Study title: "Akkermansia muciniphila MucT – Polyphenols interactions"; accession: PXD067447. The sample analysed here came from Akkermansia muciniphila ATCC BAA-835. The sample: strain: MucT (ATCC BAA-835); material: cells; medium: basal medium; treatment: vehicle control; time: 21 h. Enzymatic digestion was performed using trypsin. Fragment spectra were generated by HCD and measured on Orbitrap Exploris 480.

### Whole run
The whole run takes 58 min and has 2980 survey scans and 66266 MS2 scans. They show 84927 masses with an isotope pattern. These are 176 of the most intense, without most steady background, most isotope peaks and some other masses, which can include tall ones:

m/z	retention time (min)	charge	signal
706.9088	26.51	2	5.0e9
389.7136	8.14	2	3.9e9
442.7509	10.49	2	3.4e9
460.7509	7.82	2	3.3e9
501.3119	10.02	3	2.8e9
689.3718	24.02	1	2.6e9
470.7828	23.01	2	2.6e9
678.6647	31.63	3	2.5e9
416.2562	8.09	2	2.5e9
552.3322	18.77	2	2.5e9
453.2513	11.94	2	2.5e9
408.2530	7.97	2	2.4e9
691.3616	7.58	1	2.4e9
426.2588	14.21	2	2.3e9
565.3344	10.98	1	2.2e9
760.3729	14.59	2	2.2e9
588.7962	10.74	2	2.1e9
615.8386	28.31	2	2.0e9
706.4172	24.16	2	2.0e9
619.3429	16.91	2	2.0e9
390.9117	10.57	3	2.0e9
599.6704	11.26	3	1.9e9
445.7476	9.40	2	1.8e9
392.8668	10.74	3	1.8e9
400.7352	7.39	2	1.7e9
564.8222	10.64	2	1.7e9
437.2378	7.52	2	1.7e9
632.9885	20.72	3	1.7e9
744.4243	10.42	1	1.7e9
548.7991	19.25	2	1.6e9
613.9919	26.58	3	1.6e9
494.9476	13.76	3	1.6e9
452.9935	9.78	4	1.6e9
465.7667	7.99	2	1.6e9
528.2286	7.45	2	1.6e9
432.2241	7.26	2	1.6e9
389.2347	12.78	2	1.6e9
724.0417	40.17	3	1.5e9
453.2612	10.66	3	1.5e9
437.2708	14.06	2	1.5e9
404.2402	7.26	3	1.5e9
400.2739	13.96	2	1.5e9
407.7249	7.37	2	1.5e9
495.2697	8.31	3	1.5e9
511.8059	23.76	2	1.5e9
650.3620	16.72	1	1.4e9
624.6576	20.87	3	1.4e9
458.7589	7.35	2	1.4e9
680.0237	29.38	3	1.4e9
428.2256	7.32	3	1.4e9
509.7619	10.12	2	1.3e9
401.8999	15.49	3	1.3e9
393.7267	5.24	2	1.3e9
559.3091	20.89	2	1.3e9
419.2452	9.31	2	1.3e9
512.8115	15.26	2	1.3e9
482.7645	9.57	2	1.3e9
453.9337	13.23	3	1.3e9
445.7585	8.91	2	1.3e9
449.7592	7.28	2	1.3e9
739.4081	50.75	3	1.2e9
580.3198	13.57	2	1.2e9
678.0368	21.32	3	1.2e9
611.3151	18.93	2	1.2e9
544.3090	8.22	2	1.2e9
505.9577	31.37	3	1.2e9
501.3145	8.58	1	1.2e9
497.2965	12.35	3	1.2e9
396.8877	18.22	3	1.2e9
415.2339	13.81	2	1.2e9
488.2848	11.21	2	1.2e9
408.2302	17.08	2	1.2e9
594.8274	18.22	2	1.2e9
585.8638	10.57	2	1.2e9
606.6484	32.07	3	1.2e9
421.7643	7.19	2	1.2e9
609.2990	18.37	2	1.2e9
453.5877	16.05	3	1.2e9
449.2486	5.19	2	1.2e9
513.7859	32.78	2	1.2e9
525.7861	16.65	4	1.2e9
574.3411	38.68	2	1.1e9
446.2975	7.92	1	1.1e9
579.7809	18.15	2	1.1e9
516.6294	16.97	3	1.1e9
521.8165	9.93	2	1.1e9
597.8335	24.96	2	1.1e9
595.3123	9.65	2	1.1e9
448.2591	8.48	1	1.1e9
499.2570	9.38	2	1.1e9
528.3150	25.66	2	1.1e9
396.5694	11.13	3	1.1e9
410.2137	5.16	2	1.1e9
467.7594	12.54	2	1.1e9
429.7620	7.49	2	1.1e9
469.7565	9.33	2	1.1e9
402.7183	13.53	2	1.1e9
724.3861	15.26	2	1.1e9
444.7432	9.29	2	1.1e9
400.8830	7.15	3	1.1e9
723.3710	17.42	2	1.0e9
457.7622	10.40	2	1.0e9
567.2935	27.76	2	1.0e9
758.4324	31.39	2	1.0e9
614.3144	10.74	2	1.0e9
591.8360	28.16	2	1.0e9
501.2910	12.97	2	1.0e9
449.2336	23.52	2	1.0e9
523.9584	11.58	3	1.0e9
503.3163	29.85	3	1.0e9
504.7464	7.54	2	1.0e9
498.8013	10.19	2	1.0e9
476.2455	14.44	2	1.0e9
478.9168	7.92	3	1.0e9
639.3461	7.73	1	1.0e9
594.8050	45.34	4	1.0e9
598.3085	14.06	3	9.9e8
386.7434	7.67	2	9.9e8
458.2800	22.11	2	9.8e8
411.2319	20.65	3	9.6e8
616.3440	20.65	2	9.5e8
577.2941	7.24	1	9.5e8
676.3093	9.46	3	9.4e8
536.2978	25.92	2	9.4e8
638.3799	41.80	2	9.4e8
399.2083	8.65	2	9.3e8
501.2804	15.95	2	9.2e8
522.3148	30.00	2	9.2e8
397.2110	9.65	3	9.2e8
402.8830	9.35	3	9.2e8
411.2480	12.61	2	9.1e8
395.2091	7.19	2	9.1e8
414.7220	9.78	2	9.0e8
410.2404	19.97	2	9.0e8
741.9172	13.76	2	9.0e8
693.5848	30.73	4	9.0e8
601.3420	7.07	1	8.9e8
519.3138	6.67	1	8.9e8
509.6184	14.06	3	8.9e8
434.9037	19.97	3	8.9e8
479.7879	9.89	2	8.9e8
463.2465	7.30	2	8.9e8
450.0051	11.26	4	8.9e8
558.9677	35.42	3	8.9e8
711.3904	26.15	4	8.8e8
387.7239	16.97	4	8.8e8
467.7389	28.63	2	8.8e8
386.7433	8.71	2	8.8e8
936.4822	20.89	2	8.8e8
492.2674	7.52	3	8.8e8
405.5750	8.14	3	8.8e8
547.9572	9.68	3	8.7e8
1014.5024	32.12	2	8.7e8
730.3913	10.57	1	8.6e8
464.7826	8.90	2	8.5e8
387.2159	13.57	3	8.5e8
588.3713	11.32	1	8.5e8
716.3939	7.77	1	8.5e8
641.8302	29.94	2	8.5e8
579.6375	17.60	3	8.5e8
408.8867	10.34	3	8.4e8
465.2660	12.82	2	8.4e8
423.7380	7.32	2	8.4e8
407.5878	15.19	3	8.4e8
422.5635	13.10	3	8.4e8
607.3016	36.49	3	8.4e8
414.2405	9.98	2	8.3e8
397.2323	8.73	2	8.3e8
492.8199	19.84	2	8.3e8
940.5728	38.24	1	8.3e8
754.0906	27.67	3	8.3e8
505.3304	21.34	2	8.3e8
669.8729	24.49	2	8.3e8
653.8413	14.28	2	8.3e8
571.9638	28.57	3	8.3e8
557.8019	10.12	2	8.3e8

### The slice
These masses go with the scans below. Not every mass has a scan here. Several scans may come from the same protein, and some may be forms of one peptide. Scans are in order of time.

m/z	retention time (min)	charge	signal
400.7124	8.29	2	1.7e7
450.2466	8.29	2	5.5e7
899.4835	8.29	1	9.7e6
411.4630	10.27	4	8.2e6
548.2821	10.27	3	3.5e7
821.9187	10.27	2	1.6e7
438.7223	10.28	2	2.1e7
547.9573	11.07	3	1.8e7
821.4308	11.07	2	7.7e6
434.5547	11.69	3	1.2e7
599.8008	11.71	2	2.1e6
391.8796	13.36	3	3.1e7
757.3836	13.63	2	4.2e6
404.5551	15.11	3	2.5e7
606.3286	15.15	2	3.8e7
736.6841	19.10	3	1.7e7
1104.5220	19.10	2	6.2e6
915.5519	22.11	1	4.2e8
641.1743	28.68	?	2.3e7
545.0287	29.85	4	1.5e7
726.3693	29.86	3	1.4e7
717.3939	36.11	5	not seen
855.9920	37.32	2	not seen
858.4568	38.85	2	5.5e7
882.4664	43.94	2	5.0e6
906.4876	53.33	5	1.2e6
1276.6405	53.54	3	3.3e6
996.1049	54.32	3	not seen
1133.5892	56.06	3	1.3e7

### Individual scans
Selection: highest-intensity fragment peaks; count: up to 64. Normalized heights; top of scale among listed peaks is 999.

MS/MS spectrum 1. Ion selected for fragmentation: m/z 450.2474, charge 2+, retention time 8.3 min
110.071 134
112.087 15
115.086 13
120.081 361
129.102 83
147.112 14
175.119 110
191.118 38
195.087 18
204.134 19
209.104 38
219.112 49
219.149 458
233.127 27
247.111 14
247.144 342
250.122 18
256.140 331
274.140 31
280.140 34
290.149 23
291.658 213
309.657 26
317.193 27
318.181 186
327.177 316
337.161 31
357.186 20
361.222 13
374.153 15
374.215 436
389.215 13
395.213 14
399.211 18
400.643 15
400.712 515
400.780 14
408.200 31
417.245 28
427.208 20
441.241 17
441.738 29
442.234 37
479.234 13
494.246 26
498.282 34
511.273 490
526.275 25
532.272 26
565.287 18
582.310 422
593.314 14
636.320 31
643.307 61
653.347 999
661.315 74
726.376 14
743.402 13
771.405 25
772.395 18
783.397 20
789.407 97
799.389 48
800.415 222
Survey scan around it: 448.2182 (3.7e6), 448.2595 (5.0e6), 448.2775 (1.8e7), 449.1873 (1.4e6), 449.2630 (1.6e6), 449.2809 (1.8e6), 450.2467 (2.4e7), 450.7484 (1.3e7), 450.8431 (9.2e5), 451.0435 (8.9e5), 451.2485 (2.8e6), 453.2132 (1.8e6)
Peptide call: VFAAHGAAR 99%
Source protein: UDP-N-acetylglucosamine--N-acetylmuramyl-(pentapeptide) pyrophosphoryl-undecaprenol N-acetylglucosamine transferase (murG, B2UPW1)
Assignments:
175.119  y1
317.193  y3
374.215  y4
511.273  y5
256.140  y5^2
582.310  y6
291.658  y6^2
653.347  y7
327.177  y7^2
800.415  y8
400.712  y8^2
247.144  b2
318.181  b3
389.215  b4
526.275  b5
357.186  y4-NH3
494.246  y5-NH3
783.397  y8-NH3
565.287  b6-H2O
636.320  b7-H2O
219.149  a2
361.222  a4
498.282  a5
441.241  prec-H2O^2
191.118  internal FA-CO
195.087  internal HG
209.104  internal AH
219.112  internal FA
280.140  internal AAH
290.149  internal FAA
337.161  internal AAHG
427.208  internal FAAH
110.071  imm H
112.087  imm R-NH3
120.081  imm F

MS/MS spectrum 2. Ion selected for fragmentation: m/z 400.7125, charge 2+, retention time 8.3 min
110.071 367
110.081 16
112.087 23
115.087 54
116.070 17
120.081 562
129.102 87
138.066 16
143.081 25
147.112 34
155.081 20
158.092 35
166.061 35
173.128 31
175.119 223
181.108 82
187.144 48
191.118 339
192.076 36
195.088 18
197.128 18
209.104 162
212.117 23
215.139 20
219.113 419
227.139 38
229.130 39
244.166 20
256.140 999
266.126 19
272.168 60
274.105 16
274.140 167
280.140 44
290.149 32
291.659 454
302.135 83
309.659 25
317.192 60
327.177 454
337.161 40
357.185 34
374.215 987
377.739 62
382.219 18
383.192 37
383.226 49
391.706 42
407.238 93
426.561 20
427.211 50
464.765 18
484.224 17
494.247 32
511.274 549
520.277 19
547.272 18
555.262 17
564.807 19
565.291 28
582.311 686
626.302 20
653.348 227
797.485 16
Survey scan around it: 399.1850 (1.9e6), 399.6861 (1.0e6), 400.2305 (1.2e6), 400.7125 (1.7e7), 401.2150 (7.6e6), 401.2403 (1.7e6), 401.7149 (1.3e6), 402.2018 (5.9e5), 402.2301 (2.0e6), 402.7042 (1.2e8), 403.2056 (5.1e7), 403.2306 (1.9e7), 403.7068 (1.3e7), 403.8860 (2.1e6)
Relative to scan 1, this peptide measures about 99.07 Da lighter. The two peak together, so the shorter may have broken off the longer in the ion source. Shared peaks include scan 1's y3, y4, y5, y5^2, y6, y6^2, y7 and y7^2. Moved by the same mass: that scan's b3 to 219.113 (b2 here), b4 to 290.149 (b3 here), b5 to 427.211 (b4 here).
Peptide call: FAAHGAAR 99%
Source protein: UDP-N-acetylglucosamine--N-acetylmuramyl-(pentapeptide) pyrophosphoryl-undecaprenol N-acetylglucosamine transferase (murG, B2UPW1)
Assignments:
175.119  y1
317.192  y3
374.215  y4
511.274  y5
256.140  y5^2
582.311  y6
291.659  y6^2
653.348  y7
327.177  y7^2
219.113  b2
290.149  b3
427.211  b4
555.262  b6
626.302  b7
158.092  y1-NH3
229.130  y2-NH3
357.185  y4-NH3
494.247  y5-NH3
191.118  a2
391.706  prec-H2O^2
115.087  internal AA-CO
143.081  internal AA
181.108  internal AH-CO
195.088  internal HG
209.104  internal AH
266.126  internal AHG
280.140  internal AAH
337.161  internal AAHG
110.071  imm H
112.087  imm R-NH3
120.081  imm F

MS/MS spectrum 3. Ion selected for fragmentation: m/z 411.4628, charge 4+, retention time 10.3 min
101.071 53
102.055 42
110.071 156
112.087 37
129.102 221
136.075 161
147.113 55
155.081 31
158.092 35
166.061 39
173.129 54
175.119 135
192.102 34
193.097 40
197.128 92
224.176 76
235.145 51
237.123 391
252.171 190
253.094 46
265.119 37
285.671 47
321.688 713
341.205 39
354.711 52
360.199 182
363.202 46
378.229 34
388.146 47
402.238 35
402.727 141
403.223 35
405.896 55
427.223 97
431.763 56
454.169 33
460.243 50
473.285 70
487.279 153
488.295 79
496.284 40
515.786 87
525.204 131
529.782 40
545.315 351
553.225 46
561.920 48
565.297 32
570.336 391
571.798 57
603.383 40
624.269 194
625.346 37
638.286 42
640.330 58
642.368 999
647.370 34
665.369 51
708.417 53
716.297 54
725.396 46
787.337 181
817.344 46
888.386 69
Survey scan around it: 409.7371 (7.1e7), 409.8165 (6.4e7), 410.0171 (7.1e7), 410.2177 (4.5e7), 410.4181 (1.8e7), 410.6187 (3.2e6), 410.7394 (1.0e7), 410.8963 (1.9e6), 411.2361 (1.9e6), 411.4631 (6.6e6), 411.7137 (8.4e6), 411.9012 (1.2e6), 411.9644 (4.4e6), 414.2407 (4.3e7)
Peptide call: TYVHDSNALPGKANR 99%
Source protein: UDP-N-acetylglucosamine--N-acetylmuramyl-(pentapeptide) pyrophosphoryl-undecaprenol N-acetylglucosamine transferase (murG, B2UPW1)
Assignments:
175.119  y1
360.199  y3
488.295  y4
545.315  y5
642.368  y6
321.688  y6^2
378.229  y7^2
571.798  y11^2
640.330  y12^2
427.223  y12^3
460.243  y13^3
265.119  b2
817.344  b7
888.386  b8
158.092  y1-NH3
625.346  y6-NH3
237.123  a2
155.081  internal PG
253.094  internal HD
388.146  internal DSNA
454.169  internal HDSN
110.071  imm H
112.087  imm R-NH3
136.075  imm Y

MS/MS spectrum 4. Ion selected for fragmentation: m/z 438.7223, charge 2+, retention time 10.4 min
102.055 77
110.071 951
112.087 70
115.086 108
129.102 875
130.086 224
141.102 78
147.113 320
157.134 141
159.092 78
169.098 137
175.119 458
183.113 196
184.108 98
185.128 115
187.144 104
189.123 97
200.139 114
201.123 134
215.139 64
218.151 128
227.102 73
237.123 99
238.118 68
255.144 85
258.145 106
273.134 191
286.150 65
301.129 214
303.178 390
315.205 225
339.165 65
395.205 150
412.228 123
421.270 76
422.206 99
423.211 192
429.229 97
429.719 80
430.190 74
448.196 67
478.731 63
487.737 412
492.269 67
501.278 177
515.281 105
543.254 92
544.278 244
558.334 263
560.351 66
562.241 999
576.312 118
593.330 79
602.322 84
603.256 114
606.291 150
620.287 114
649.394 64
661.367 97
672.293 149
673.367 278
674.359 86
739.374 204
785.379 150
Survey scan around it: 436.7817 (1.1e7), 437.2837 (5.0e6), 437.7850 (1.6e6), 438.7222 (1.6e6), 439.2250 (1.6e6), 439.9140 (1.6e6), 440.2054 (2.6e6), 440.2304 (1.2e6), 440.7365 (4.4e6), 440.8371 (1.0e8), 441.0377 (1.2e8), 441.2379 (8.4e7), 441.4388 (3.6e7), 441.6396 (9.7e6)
Peptide call: HYFNPAK 99%
Source protein: UDP-N-acetylglucosamine--N-acetylmuramyl-(pentapeptide) pyrophosphoryl-undecaprenol N-acetylglucosamine transferase (murG, B2UPW1)
Assignments:
147.113  y1
218.151  y2
315.205  y3
576.312  y5
739.374  y6
301.129  b2
448.196  b3
562.241  b4
129.102  y1-H2O
130.086  y1-NH3
200.139  y2-H2O
201.123  y2-NH3
430.190  b3-H2O
273.134  a2
429.719  prec-H2O^2
110.071  imm H

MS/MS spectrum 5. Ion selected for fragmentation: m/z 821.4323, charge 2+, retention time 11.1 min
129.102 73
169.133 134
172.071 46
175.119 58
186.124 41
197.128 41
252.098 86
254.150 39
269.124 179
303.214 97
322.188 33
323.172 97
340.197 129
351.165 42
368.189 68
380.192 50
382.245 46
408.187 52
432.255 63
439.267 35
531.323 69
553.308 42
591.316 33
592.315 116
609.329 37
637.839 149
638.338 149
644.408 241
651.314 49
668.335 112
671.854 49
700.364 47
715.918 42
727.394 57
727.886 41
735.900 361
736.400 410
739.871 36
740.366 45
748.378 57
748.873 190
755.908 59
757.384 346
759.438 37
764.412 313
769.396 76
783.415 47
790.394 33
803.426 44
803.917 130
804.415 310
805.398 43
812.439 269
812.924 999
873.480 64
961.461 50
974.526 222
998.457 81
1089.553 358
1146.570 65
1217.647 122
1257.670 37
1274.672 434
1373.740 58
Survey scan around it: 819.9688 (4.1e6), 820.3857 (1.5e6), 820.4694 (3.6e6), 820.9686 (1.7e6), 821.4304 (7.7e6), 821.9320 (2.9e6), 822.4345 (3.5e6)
Peptide call: NGPVGKDTNDLVERK 99%
Source protein: Tat (Twin-arginine translocation) pathway signal sequence (CXT95_11375, A0AAX0WHT1)
Assignments:
303.214  y2
432.255  y3
531.323  y4
644.408  y5
759.438  y6
873.480  y7
974.526  y8
1089.553  y9
1217.647  y10
609.329  y10^2
1274.672  y11
637.839  y11^2
1373.740  y12
735.900  y13^2
764.412  y14^2
172.071  b2
269.124  b3
368.189  b4
553.308  b6
668.335  b7
998.457  b10
748.378  b14^2
129.102  y1-H2O
727.394  y13-NH3^2
252.098  b3-NH3
351.165  b4-NH3
408.187  b5-NH3
651.314  b7-NH3
739.871  b14-NH3^2
340.197  a4
812.924  prec-NH3^2
169.133  internal PV-CO
186.124  internal GK
197.128  internal PV
254.150  internal GPV
382.245  internal PVGK
638.338  y11^2+i
736.400  y13^2+i
740.366  b14-NH3^2+i

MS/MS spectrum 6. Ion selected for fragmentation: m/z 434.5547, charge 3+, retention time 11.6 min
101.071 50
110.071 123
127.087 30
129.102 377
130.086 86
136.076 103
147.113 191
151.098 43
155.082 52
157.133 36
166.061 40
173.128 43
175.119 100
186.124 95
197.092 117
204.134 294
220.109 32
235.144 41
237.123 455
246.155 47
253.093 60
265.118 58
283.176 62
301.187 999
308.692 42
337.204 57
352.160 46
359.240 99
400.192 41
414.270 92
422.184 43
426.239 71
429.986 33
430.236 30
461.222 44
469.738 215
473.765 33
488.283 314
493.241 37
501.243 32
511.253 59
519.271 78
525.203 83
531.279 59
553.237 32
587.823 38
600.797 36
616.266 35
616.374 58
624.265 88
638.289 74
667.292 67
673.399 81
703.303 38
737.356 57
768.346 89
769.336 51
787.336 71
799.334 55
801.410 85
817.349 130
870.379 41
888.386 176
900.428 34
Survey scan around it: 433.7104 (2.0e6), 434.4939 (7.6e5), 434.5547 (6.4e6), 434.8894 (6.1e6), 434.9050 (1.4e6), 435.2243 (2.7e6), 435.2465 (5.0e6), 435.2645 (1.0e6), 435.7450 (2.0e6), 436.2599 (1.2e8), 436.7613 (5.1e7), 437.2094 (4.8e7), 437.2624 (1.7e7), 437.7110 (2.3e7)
Against scan 3, the neutral mass is about 341.18 Da lighter. Recurring here: that scan's b2, b7 and b8. Shifted by that mass, divided by the ion's charge: scan 3's y4 to 147.113 (y1 here), y5 to 204.134 (y2 here), y6 to 301.187 (y3 here), y6^2 to 151.098 (y3^2 here), y12^2 to 469.738 (y9^2 here).
Peptide call: TYVHDSNALPGK 99%
Source protein: UDP-N-acetylglucosamine--N-acetylmuramyl-(pentapeptide) pyrophosphoryl-undecaprenol N-acetylglucosamine transferase (murG, B2UPW1)
Assignments:
147.113  y1
204.134  y2
301.187  y3
151.098  y3^2
414.270  y4
801.410  y8
469.738  y9^2
519.271  y10^2
600.797  y11^2
265.118  b2
501.243  b4
616.266  b5
703.303  b6
352.160  b6^2
817.349  b7
888.386  b8
129.102  y1-H2O
130.086  y1-NH3
186.124  y2-H2O
283.176  y3-H2O
461.222  y9-NH3^2
799.334  b7-H2O
870.379  b8-H2O
237.123  a2
127.087  internal PG-CO
155.082  internal PG
253.093  internal HD
110.071  imm H
136.076  imm Y

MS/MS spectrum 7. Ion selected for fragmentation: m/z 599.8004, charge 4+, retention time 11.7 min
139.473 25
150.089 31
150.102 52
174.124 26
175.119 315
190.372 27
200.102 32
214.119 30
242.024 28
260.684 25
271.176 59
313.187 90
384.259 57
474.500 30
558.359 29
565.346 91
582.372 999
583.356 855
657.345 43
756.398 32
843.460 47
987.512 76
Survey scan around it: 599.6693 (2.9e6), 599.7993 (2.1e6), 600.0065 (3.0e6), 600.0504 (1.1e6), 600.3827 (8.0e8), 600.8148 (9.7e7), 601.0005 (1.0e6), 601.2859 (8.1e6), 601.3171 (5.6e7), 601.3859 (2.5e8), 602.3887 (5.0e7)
Peptide call: none found

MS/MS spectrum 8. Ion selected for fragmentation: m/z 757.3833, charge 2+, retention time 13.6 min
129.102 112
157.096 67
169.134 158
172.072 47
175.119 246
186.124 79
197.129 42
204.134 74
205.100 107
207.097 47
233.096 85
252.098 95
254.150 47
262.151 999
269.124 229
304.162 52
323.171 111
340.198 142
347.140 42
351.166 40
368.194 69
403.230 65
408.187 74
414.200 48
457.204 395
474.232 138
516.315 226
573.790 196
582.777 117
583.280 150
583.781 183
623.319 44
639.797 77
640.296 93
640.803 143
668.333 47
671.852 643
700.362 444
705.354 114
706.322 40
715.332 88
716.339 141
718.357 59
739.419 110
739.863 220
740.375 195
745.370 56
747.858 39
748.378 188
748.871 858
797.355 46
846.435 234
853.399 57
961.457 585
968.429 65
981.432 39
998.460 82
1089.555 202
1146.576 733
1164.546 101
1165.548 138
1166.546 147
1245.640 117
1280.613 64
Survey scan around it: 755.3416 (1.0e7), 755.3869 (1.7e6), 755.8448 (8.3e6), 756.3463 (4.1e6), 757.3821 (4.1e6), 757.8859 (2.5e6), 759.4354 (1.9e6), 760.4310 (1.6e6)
Against scan 5, the neutral mass is about 128.10 Da lighter. Shared peaks include scan 5's b2, b3, b4, b7 and b10. Shifted by that mass: that scan's y2 to 175.119 (y1 here), y3 to 304.162 (y2 here), y4 to 403.230 (y3 here), y5 to 516.315 (y4 here), y8 to 846.435 (y7 here).
Peptide call: NGPVGKDTNDLVER 99%
Source protein: Tat (Twin-arginine translocation) pathway signal sequence (CXT95_11375, A0AAX0WHT1)
Assignments:
175.119  y1
304.162  y2
403.230  y3
516.315  y4
846.435  y7
961.457  y8
1089.555  y9
1146.576  y10
573.790  y10^2
1245.640  y11
623.319  y11^2
671.852  y12^2
700.362  y13^2
172.072  b2
269.124  b3
368.194  b4
668.333  b7
998.460  b10
252.098  b3-NH3
351.166  b4-NH3
408.187  b5-NH3
981.432  b10-NH3
340.198  a4
748.378  prec-H2O^2
748.871  prec-NH3^2
129.102  internal VG-CO
157.096  internal VG
169.134  internal PV-CO
186.124  internal GK
197.129  internal PV
254.150  internal GPV

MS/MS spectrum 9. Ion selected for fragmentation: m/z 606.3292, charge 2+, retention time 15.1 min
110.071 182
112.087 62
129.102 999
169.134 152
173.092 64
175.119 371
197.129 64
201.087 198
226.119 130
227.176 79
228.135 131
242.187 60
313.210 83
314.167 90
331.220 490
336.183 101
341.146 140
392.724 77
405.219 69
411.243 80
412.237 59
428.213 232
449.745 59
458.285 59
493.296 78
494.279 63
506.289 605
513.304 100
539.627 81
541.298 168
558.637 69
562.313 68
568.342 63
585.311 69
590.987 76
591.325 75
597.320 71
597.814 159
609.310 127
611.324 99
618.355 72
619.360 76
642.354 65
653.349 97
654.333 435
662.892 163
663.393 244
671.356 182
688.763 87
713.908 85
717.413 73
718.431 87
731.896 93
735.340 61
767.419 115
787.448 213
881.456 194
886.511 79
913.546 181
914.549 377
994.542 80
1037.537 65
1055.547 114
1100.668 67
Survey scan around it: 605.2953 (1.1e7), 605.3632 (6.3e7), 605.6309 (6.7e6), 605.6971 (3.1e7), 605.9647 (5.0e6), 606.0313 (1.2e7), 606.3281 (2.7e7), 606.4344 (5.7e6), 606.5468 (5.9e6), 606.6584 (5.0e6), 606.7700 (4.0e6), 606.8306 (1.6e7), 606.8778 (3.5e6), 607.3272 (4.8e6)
Peptide call: AELNLPQDRR 99%
Source protein: UDP-N-acetylglucosamine--N-acetylmuramyl-(pentapeptide) pyrophosphoryl-undecaprenol N-acetylglucosamine transferase (murG, B2UPW1)
Assignments:
175.119  y1
331.220  y2
671.356  y5
336.183  y5^2
392.724  y6^2
449.745  y7^2
506.289  y8^2
201.087  b2
314.167  b3
428.213  b4
541.298  b5
1037.537  b9
313.210  y2-H2O
653.349  y5-H2O
654.333  y5-NH3
767.419  y6-NH3
881.456  y7-NH3
994.542  y8-NH3
173.092  a2
513.304  a5
597.320  prec-H2O^2
597.814  prec-NH3^2
226.119  internal PQ
228.135  internal LN
341.146  internal PQD
112.087  imm R-NH3

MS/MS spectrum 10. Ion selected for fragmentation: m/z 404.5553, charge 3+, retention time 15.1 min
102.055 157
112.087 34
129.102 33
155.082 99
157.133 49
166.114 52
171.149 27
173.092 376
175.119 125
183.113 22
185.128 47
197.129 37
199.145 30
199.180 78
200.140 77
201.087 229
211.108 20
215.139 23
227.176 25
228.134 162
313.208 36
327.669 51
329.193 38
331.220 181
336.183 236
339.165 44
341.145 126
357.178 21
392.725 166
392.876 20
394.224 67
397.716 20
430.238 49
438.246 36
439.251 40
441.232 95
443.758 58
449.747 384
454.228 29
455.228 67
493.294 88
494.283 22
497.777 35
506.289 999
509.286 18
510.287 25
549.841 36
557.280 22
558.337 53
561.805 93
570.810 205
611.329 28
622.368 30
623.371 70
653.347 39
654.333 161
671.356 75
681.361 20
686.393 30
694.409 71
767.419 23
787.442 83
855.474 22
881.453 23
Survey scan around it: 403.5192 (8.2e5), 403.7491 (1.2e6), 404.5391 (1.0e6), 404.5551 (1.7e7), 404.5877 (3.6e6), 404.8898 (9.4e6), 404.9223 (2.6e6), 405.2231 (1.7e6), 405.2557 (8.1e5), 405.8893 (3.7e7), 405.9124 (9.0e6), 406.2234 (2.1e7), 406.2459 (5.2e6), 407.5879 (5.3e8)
Same neutral mass as scan 9, in a different charge state and at about the same time. Shared peaks include scan 9's b2, y1, y2, y5, y5^2, y6^2, y7^2 and y8^2.
Peptide call: AELNLPQDRR 99%
Source protein: UDP-N-acetylglucosamine--N-acetylmuramyl-(pentapeptide) pyrophosphoryl-undecaprenol N-acetylglucosamine transferase (murG, B2UPW1)
Assignments:
175.119  y1
331.220  y2
166.114  y2^2
671.356  y5
336.183  y5^2
392.725  y6^2
449.747  y7^2
506.289  y8^2
570.810  y9^2
201.087  b2
313.208  y2-H2O
557.280  y4-NH3
653.347  y5-H2O
654.333  y5-NH3
327.669  y5-NH3^2
767.419  y6-NH3
441.232  y7-NH3^2
497.777  y8-NH3^2
561.805  y9-H2O^2
173.092  a2
200.140  internal LN-CO
228.134  internal LN
339.165  internal ELN-H2O
341.145  internal PQD
357.178  internal ELN
454.228  internal LPQD
102.055  imm E
112.087  imm R-NH3

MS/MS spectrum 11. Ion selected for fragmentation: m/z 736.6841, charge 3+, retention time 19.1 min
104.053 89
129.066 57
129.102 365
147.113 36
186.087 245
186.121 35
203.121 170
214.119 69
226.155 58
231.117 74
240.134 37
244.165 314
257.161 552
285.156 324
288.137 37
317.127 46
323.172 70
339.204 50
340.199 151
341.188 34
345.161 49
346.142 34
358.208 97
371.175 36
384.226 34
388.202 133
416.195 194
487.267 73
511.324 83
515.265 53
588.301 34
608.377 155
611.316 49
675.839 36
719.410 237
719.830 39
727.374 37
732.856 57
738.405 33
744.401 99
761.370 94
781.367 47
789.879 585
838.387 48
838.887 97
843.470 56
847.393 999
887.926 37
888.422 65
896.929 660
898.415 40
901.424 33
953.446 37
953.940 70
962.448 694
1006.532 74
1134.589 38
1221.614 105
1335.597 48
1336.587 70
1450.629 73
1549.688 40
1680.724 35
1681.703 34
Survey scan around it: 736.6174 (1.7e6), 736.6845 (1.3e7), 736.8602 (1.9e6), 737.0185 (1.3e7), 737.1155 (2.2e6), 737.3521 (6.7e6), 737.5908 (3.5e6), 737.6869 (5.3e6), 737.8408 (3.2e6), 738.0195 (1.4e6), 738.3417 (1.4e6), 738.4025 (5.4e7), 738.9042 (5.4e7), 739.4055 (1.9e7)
Peptide call: AGGVMVDGGNESQYVRTENPK 99%
Source protein: Tat (Twin-arginine translocation) pathway signal sequence (CXT95_11375, A0AAX0WHT1)
Assignments:
147.113  y1
244.165  y2
358.208  y3
588.301  y5
744.401  y6
843.470  y7
1006.532  y8
1134.589  y9
1221.614  y10
611.316  y10^2
675.839  y11^2
732.856  y12^2
761.370  y13^2
789.879  y14^2
847.393  y15^2
896.929  y16^2
962.448  y17^2
129.066  b2
186.087  b3
285.156  b4
416.195  b5
515.265  b6
129.102  y1-H2O
226.155  y2-H2O
340.199  y3-H2O
727.374  y6-NH3
781.367  y14-NH3^2
838.387  y15-H2O^2
838.887  y15-NH3^2
887.926  y16-H2O^2
888.422  y16-NH3^2
953.446  y17-H2O^2
953.940  y17-NH3^2
257.161  a4
388.202  a5
487.267  a6
203.121  internal VM-CO
214.119  internal GGV
231.117  internal VM
288.137  internal GVM
345.161  internal GGVM
346.142  internal MVD
104.053  imm M

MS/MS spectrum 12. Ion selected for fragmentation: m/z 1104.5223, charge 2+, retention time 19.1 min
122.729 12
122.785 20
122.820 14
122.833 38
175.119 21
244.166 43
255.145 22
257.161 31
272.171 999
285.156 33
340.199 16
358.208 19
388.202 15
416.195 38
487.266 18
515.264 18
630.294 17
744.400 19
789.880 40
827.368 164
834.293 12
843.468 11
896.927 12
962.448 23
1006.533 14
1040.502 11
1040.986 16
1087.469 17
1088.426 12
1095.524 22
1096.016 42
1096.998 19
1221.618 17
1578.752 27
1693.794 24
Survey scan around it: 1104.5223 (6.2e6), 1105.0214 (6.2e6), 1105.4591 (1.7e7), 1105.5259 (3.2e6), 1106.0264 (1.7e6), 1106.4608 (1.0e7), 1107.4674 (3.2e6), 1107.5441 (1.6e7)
The same neutral mass as scan 11, at another charge and at about the same time. Shared peaks include scan 11's y3, y6, y7, y8, y10, y14^2, y16^2 and y17^2.
Peptide call: AGGVMVDGGNESQYVRTENPK 99%
Source protein: Tat (Twin-arginine translocation) pathway signal sequence (CXT95_11375, A0AAX0WHT1)
Assignments:
244.166  y2
358.208  y3
744.400  y6
843.468  y7
1006.533  y8
1221.618  y10
1578.752  y14
789.880  y14^2
1693.794  y15
896.927  y16^2
962.448  y17^2
1040.502  y19^2
285.156  b4
416.195  b5
515.264  b6
630.294  b7
340.199  y3-H2O
257.161  a4
388.202  a5
1095.524  prec-H2O^2
1096.016  prec-NH3^2

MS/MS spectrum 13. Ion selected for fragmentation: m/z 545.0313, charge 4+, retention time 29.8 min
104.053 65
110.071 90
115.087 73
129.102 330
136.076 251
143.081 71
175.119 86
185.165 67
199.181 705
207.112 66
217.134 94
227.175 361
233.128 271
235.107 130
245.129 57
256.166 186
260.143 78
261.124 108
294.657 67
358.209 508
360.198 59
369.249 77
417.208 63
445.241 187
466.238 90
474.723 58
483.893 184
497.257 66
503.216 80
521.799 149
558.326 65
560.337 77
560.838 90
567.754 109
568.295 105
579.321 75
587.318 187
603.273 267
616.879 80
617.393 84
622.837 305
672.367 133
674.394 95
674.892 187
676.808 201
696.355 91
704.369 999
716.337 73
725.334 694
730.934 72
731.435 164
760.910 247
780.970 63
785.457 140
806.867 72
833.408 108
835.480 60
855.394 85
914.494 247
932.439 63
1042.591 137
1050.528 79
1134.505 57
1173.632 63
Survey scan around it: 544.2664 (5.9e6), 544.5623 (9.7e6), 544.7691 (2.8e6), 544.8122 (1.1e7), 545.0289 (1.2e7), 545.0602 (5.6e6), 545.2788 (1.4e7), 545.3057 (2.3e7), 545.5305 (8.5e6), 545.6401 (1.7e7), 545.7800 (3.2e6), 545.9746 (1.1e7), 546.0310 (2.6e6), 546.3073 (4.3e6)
Peptide call: AALLVPYPFAADDHQAHNAR 99%
Source protein: UDP-N-acetylglucosamine--N-acetylmuramyl-(pentapeptide) pyrophosphoryl-undecaprenol N-acetylglucosamine transferase (murG, B2UPW1)
Assignments:
175.119  y1
360.198  y3
497.257  y4
568.295  y5
696.355  y6
833.408  y7
417.208  y7^2
474.723  y8^2
1134.505  y10
567.754  y10^2
603.273  y11^2
676.808  y12^2
725.334  y13^2
483.893  y13^3
806.867  y14^2
855.394  y15^2
143.081  b2
256.166  b3
369.249  b4
115.087  a2
110.071  imm H
136.076  imm Y
Probable co-eluting peptide: ILYAMKELNLSPGGK/3 at m/z 545.31, with b2 227.175, y4 358.209, y5 445.241, y6 558.326, y7 672.367, y8 785.457, y9 914.494, y10 1042.591, y11 1173.632

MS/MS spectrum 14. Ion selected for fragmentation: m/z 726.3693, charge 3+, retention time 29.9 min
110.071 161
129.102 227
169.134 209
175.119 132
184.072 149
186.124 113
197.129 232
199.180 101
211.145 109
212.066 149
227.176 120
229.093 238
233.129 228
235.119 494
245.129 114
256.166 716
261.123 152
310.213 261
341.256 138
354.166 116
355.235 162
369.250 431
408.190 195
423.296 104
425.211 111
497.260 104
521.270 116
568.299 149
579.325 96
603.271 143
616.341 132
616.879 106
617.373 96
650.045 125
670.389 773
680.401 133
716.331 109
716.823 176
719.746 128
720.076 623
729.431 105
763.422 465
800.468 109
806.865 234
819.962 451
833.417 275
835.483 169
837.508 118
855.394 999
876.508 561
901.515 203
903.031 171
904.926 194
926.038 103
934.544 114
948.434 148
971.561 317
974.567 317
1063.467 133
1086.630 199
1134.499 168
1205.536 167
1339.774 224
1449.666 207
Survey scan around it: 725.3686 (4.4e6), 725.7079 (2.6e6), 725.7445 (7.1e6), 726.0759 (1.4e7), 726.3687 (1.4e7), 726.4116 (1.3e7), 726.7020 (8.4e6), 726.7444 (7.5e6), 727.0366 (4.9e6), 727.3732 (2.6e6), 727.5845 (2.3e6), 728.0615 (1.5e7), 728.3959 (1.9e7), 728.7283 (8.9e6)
The same neutral mass as scan 13, at another charge and at about the same time. Recurring here: scan 13's y1, y4, y5, y7, y10, y11^2, y14^2 and y15^2.
Peptide call: AALLVPYPFAADDHQAHNAR 99%
Source protein: UDP-N-acetylglucosamine--N-acetylmuramyl-(pentapeptide) pyrophosphoryl-undecaprenol N-acetylglucosamine transferase (murG, B2UPW1)
Assignments:
175.119  y1
497.260  y4
568.299  y5
833.417  y7
948.434  y8
1063.467  y9
1134.499  y10
1205.536  y11
603.271  y11^2
1449.666  y13
806.865  y14^2
855.394  y15^2
904.926  y16^2
256.166  b3
369.250  b4
716.331  y13-H2O^2
716.823  y13-NH3^2
341.256  a4
310.213  internal LVP
408.190  internal YPF
423.296  internal LLVP
110.071  imm H

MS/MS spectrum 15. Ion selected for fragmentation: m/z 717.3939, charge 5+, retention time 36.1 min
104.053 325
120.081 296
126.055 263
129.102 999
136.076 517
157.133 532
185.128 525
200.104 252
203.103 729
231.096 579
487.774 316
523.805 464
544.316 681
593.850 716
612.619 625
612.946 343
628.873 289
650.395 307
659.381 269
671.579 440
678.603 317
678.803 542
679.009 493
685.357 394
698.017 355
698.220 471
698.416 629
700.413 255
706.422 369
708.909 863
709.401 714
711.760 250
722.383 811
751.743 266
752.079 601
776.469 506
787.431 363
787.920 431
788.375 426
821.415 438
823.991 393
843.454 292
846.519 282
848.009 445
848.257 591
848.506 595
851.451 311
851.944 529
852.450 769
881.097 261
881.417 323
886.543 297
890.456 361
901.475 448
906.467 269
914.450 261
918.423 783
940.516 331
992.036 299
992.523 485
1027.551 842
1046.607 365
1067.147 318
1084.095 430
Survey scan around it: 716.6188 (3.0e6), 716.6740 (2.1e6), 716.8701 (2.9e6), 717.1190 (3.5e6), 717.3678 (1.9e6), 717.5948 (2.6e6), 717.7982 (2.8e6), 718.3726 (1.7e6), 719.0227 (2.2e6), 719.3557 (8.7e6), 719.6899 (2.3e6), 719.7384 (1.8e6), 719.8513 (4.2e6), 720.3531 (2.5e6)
Peptide call: TEPSLKHPSLNIVIACGGTGGHLFPGIAVAQELKK 60% / something else 40%
Source protein: UDP-N-acetylglucosamine--N-acetylmuramyl-(pentapeptide) pyrophosphoryl-undecaprenol N-acetylglucosamine transferase (murG, B2UPW1), if the peptide is right
Assignments:
886.543  y8
940.516  y19^2
992.036  y20^2
1027.551  y21^2
685.357  y21^3
1084.095  y22^2
231.096  b2
890.456  b8
708.909  b13^2
852.450  b16^2
129.102  y1-H2O
698.416  y6-H2O
843.454  b16-H2O^2
203.103  a2
120.081  imm F

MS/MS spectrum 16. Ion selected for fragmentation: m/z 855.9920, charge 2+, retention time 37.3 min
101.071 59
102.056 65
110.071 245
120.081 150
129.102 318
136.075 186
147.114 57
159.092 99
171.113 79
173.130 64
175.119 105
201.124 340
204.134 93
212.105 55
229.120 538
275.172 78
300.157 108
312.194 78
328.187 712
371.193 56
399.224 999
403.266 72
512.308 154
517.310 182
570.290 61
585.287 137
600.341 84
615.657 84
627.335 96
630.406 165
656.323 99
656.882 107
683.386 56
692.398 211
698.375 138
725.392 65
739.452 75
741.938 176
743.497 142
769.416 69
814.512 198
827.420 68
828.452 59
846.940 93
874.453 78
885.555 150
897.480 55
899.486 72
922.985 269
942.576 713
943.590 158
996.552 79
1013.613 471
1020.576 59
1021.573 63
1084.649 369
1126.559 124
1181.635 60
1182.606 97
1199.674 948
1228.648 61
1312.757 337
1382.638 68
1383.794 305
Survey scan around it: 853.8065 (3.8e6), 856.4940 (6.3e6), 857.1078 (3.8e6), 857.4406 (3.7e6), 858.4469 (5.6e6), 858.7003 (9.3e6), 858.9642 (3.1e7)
Peptide call: DIVAIDAAGAALLNKAGK 99%
Source protein: Tat (Twin-arginine translocation) pathway signal sequence (CXT95_11375, A0AAX0WHT1)
Assignments:
147.114  y1
204.134  y2
275.172  y3
403.266  y4
517.310  y5
814.512  y8
885.555  y9
942.576  y10
1013.613  y11
1084.649  y12
1199.674  y13
600.341  y13^2
1312.757  y14
656.882  y14^2
1383.794  y15
692.398  y15^2
741.938  y16^2
229.120  b2
328.187  b3
399.224  b4
512.308  b5
627.335  b6
698.375  b7
769.416  b8
129.102  y1-H2O
201.124  a2
171.113  internal VA
300.157  internal AID
371.193  internal AIDA

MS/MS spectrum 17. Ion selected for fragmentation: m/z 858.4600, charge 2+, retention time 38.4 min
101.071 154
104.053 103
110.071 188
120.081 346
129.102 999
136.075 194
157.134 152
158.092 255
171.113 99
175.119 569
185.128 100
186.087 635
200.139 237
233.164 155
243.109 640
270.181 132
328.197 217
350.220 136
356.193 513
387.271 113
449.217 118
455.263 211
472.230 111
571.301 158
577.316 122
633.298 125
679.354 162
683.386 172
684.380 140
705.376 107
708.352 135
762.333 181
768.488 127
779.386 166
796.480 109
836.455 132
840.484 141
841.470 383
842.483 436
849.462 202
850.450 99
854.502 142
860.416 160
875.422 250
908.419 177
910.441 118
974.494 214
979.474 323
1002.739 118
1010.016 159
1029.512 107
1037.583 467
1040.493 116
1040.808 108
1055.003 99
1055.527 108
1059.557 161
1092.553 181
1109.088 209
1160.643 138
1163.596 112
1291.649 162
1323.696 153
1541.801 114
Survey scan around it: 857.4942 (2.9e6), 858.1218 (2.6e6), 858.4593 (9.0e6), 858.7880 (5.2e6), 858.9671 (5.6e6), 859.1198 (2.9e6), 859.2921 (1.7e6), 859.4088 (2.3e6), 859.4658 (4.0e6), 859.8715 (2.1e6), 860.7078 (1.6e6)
Peptide call: unknown
A peptide near this m/z would explain some peaks: NAGIVVAKTPAQMGAALAEAMKNKGM/3 at m/z 858.12, with b2 186.087, b3 243.109, b4 356.193, y4 449.217, b5 455.263, y5 577.316, y6 708.352, y7 779.386, y9 979.474, y10 1092.553, y11 1163.596, y13 1291.649

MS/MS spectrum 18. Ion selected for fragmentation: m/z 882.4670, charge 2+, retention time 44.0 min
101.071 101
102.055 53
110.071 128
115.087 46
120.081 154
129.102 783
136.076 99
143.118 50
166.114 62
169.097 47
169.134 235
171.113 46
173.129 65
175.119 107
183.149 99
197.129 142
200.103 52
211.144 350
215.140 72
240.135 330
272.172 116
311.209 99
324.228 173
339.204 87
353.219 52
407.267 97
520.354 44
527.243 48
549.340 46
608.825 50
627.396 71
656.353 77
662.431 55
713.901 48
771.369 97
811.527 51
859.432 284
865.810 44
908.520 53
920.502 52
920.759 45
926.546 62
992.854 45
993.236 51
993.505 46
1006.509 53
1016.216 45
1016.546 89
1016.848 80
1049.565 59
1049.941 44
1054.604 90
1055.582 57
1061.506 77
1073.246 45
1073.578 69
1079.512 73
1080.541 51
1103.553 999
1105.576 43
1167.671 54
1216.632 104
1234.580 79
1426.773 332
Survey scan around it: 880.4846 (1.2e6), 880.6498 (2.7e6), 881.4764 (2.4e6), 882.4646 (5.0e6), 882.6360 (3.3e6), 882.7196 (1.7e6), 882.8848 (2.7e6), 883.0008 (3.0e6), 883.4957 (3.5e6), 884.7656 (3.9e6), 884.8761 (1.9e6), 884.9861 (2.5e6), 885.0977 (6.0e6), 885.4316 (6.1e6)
Peptide call: none found

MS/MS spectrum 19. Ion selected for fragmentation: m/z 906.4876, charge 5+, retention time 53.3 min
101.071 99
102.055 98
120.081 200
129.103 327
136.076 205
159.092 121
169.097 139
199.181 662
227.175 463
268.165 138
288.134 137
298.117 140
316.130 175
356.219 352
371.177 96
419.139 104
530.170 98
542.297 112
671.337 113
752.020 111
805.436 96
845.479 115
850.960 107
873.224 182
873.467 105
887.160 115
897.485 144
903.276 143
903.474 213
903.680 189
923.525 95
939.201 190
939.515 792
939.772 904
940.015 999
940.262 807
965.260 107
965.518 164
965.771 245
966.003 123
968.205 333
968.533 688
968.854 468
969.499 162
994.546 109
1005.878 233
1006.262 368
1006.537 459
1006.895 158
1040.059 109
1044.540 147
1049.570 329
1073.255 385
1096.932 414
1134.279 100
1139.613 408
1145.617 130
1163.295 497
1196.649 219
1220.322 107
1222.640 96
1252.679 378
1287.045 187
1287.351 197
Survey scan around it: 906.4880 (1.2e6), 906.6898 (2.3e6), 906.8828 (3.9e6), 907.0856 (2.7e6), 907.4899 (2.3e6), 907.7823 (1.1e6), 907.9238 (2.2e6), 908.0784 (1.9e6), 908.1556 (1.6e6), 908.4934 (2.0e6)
Peptide call: unidentified

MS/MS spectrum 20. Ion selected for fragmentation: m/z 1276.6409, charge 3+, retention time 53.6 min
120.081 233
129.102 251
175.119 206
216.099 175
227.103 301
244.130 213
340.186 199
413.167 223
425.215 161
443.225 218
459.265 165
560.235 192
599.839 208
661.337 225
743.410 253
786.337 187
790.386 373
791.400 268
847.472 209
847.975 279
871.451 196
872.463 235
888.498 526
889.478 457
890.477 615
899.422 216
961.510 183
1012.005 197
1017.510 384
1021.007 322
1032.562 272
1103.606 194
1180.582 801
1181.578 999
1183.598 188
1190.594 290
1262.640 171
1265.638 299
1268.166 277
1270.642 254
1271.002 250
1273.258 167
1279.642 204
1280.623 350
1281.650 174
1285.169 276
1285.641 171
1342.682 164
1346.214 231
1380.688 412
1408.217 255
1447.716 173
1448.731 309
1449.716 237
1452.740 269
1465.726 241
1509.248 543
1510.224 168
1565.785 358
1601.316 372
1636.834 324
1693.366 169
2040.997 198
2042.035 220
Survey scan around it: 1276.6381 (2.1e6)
Peptide call: TAAAGALAAISDMDSLFAQEAGAPAASGIPDLVAVRN(+0.98)GTR 85% / something else 15%
Source protein: Tat (Twin-arginine translocation) pathway signal sequence (CXT95_11375, A0AAX0WHT1)
Assignments:
175.119  y1
599.839  y11^2
847.975  y17^2
1285.169  y26^2
1342.682  y27^2
1408.217  y28^2
1465.726  y29^2
1509.248  y30^2
1565.785  y31^2
1601.316  y32^2
1636.834  y33^2
1693.366  y34^2
244.130  b3
443.225  b6
216.099  y4-NH3^2
425.215  b6-H2O
1270.642  prec-H2O^3
1271.002  prec-NH3^3
120.081  imm F

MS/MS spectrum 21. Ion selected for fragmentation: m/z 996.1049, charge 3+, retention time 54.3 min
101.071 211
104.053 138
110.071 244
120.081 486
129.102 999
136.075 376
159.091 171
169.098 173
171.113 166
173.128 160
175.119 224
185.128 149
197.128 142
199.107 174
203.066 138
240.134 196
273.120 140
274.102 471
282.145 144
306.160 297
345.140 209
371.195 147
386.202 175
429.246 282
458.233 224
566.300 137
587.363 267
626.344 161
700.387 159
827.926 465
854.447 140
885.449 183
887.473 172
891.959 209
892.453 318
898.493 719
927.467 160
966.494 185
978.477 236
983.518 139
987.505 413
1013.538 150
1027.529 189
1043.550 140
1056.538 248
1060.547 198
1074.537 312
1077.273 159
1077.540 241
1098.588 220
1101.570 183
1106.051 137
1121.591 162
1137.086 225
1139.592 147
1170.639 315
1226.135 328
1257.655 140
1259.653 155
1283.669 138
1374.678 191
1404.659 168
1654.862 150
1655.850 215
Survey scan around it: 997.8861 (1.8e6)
Peptide call: unidentified

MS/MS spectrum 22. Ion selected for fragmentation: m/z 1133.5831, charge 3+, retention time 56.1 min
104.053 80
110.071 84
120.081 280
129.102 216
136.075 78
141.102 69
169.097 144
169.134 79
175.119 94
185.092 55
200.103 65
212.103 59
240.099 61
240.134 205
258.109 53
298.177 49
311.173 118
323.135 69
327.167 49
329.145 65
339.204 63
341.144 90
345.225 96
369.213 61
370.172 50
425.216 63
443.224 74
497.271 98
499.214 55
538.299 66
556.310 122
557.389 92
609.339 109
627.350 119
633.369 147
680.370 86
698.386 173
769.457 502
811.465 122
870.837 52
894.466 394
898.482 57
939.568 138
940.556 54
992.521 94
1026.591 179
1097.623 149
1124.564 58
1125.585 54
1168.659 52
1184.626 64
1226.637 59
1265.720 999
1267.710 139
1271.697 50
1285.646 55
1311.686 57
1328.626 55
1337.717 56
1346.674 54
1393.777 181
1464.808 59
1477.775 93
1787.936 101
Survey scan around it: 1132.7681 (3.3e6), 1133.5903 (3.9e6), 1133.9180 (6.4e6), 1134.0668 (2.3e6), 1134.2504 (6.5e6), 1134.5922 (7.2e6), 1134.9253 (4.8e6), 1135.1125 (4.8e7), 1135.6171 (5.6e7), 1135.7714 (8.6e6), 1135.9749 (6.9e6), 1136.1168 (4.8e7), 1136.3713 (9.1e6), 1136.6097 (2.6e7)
Peptide call: TAAAGALAAISDMDSLFAQEAGAPAASGIPDLVAVR 90%
Source protein: Tat (Twin-arginine translocation) pathway signal sequence (CXT95_11375, A0AAX0WHT1)
Assignments:
175.119  y1
345.225  y3
769.457  y7
939.568  y9
1026.591  y10
1097.623  y11
1168.659  y12
1265.720  y13
633.369  y13^2
1393.777  y15
1464.808  y16
443.224  b6
556.310  b7
627.350  b8
698.386  b9
811.465  b10
898.482  b11
1285.646  y26-H2O^2
425.216  b6-H2O
538.299  b7-H2O
609.339  b8-H2O
680.370  b9-H2O
1328.626  b15-H2O
141.102  internal AP-CO
169.097  internal AP
200.103  internal AQ
240.099  internal QE-H2O
240.134  internal APA
258.109  internal QE
311.173  internal APAA
327.167  internal PAAS
329.145  internal AQE
497.271  internal PAASGI
104.053  imm M
120.081  imm F

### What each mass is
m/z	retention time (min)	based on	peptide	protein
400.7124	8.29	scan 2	FAAHGAAR	murG
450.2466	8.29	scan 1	VFAAHGAAR	murG
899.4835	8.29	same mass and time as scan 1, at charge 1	VFAAHGAAR	murG
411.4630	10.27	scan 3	TYVHDSNALPGKANR	murG
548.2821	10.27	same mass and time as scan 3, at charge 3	TYVHDSNALPGKANR	murG
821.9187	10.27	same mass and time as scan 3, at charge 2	TYVHDSNALPGKANR	murG
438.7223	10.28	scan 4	HYFNPAK	murG
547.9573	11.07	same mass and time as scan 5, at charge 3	NGPVGKDTNDLVERK	Tat (Twin-arginine translocation) pathway signal sequence (A0AAX0WHT1)
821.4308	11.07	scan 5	NGPVGKDTNDLVERK	Tat (Twin-arginine translocation) pathway signal sequence (A0AAX0WHT1)
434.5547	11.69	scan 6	TYVHDSNALPGK	murG
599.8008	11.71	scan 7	unknown	-
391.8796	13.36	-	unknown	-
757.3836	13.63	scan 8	NGPVGKDTNDLVER	Tat (Twin-arginine translocation) pathway signal sequence (A0AAX0WHT1)
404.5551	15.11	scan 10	AELNLPQDRR	murG
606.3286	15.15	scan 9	AELNLPQDRR	murG
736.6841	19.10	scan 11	AGGVMVDGGNESQYVRTENPK	Tat (Twin-arginine translocation) pathway signal sequence (A0AAX0WHT1)
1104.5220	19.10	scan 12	AGGVMVDGGNESQYVRTENPK	Tat (Twin-arginine translocation) pathway signal sequence (A0AAX0WHT1)
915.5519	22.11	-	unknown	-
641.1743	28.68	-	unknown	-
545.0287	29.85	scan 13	AALLVPYPFAADDHQAHNAR	murG
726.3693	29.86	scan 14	AALLVPYPFAADDHQAHNAR	murG
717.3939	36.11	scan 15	TEPSLKHPSLNIVIACGGTGGHLFPGIAVAQELKK (uncertain)	murG, if the peptide is right
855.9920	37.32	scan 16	DIVAIDAAGAALLNKAGK	Tat (Twin-arginine translocation) pathway signal sequence (A0AAX0WHT1)
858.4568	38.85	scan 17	unknown	-
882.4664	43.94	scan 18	unknown	-
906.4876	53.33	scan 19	unknown	-
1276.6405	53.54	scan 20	TAAAGALAAISDMDSLFAQEAGAPAASGIPDLVAVRN(+0.98)GTR	Tat (Twin-arginine translocation) pathway signal sequence (A0AAX0WHT1)
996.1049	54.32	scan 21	unknown	-
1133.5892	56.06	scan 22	TAAAGALAAISDMDSLFAQEAGAPAASGIPDLVAVR	Tat (Twin-arginine translocation) pathway signal sequence (A0AAX0WHT1)

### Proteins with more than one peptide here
- Scans 1, 2, 3, 4, 6, 9, 10, 13 and 14: 7 peptides of UDP-N-acetylglucosamine--N-acetylmuramyl-(pentapeptide) pyrophosphoryl-undecaprenol N-acetylglucosamine transferase (murG, B2UPW1). These scans cover residues 127-141, 159-165, 188-197 and 287-315 of its 374 residues. Scan 15 may belong here too.
- Scans 5, 8, 11, 12, 16, 20 and 22: 6 peptides of Tat (Twin-arginine translocation) pathway signal sequence (CXT95_11375, A0AAX0WHT1). These scans cover residues 11-50, 136-156, 238-252 and 259-276 of its 304 residues.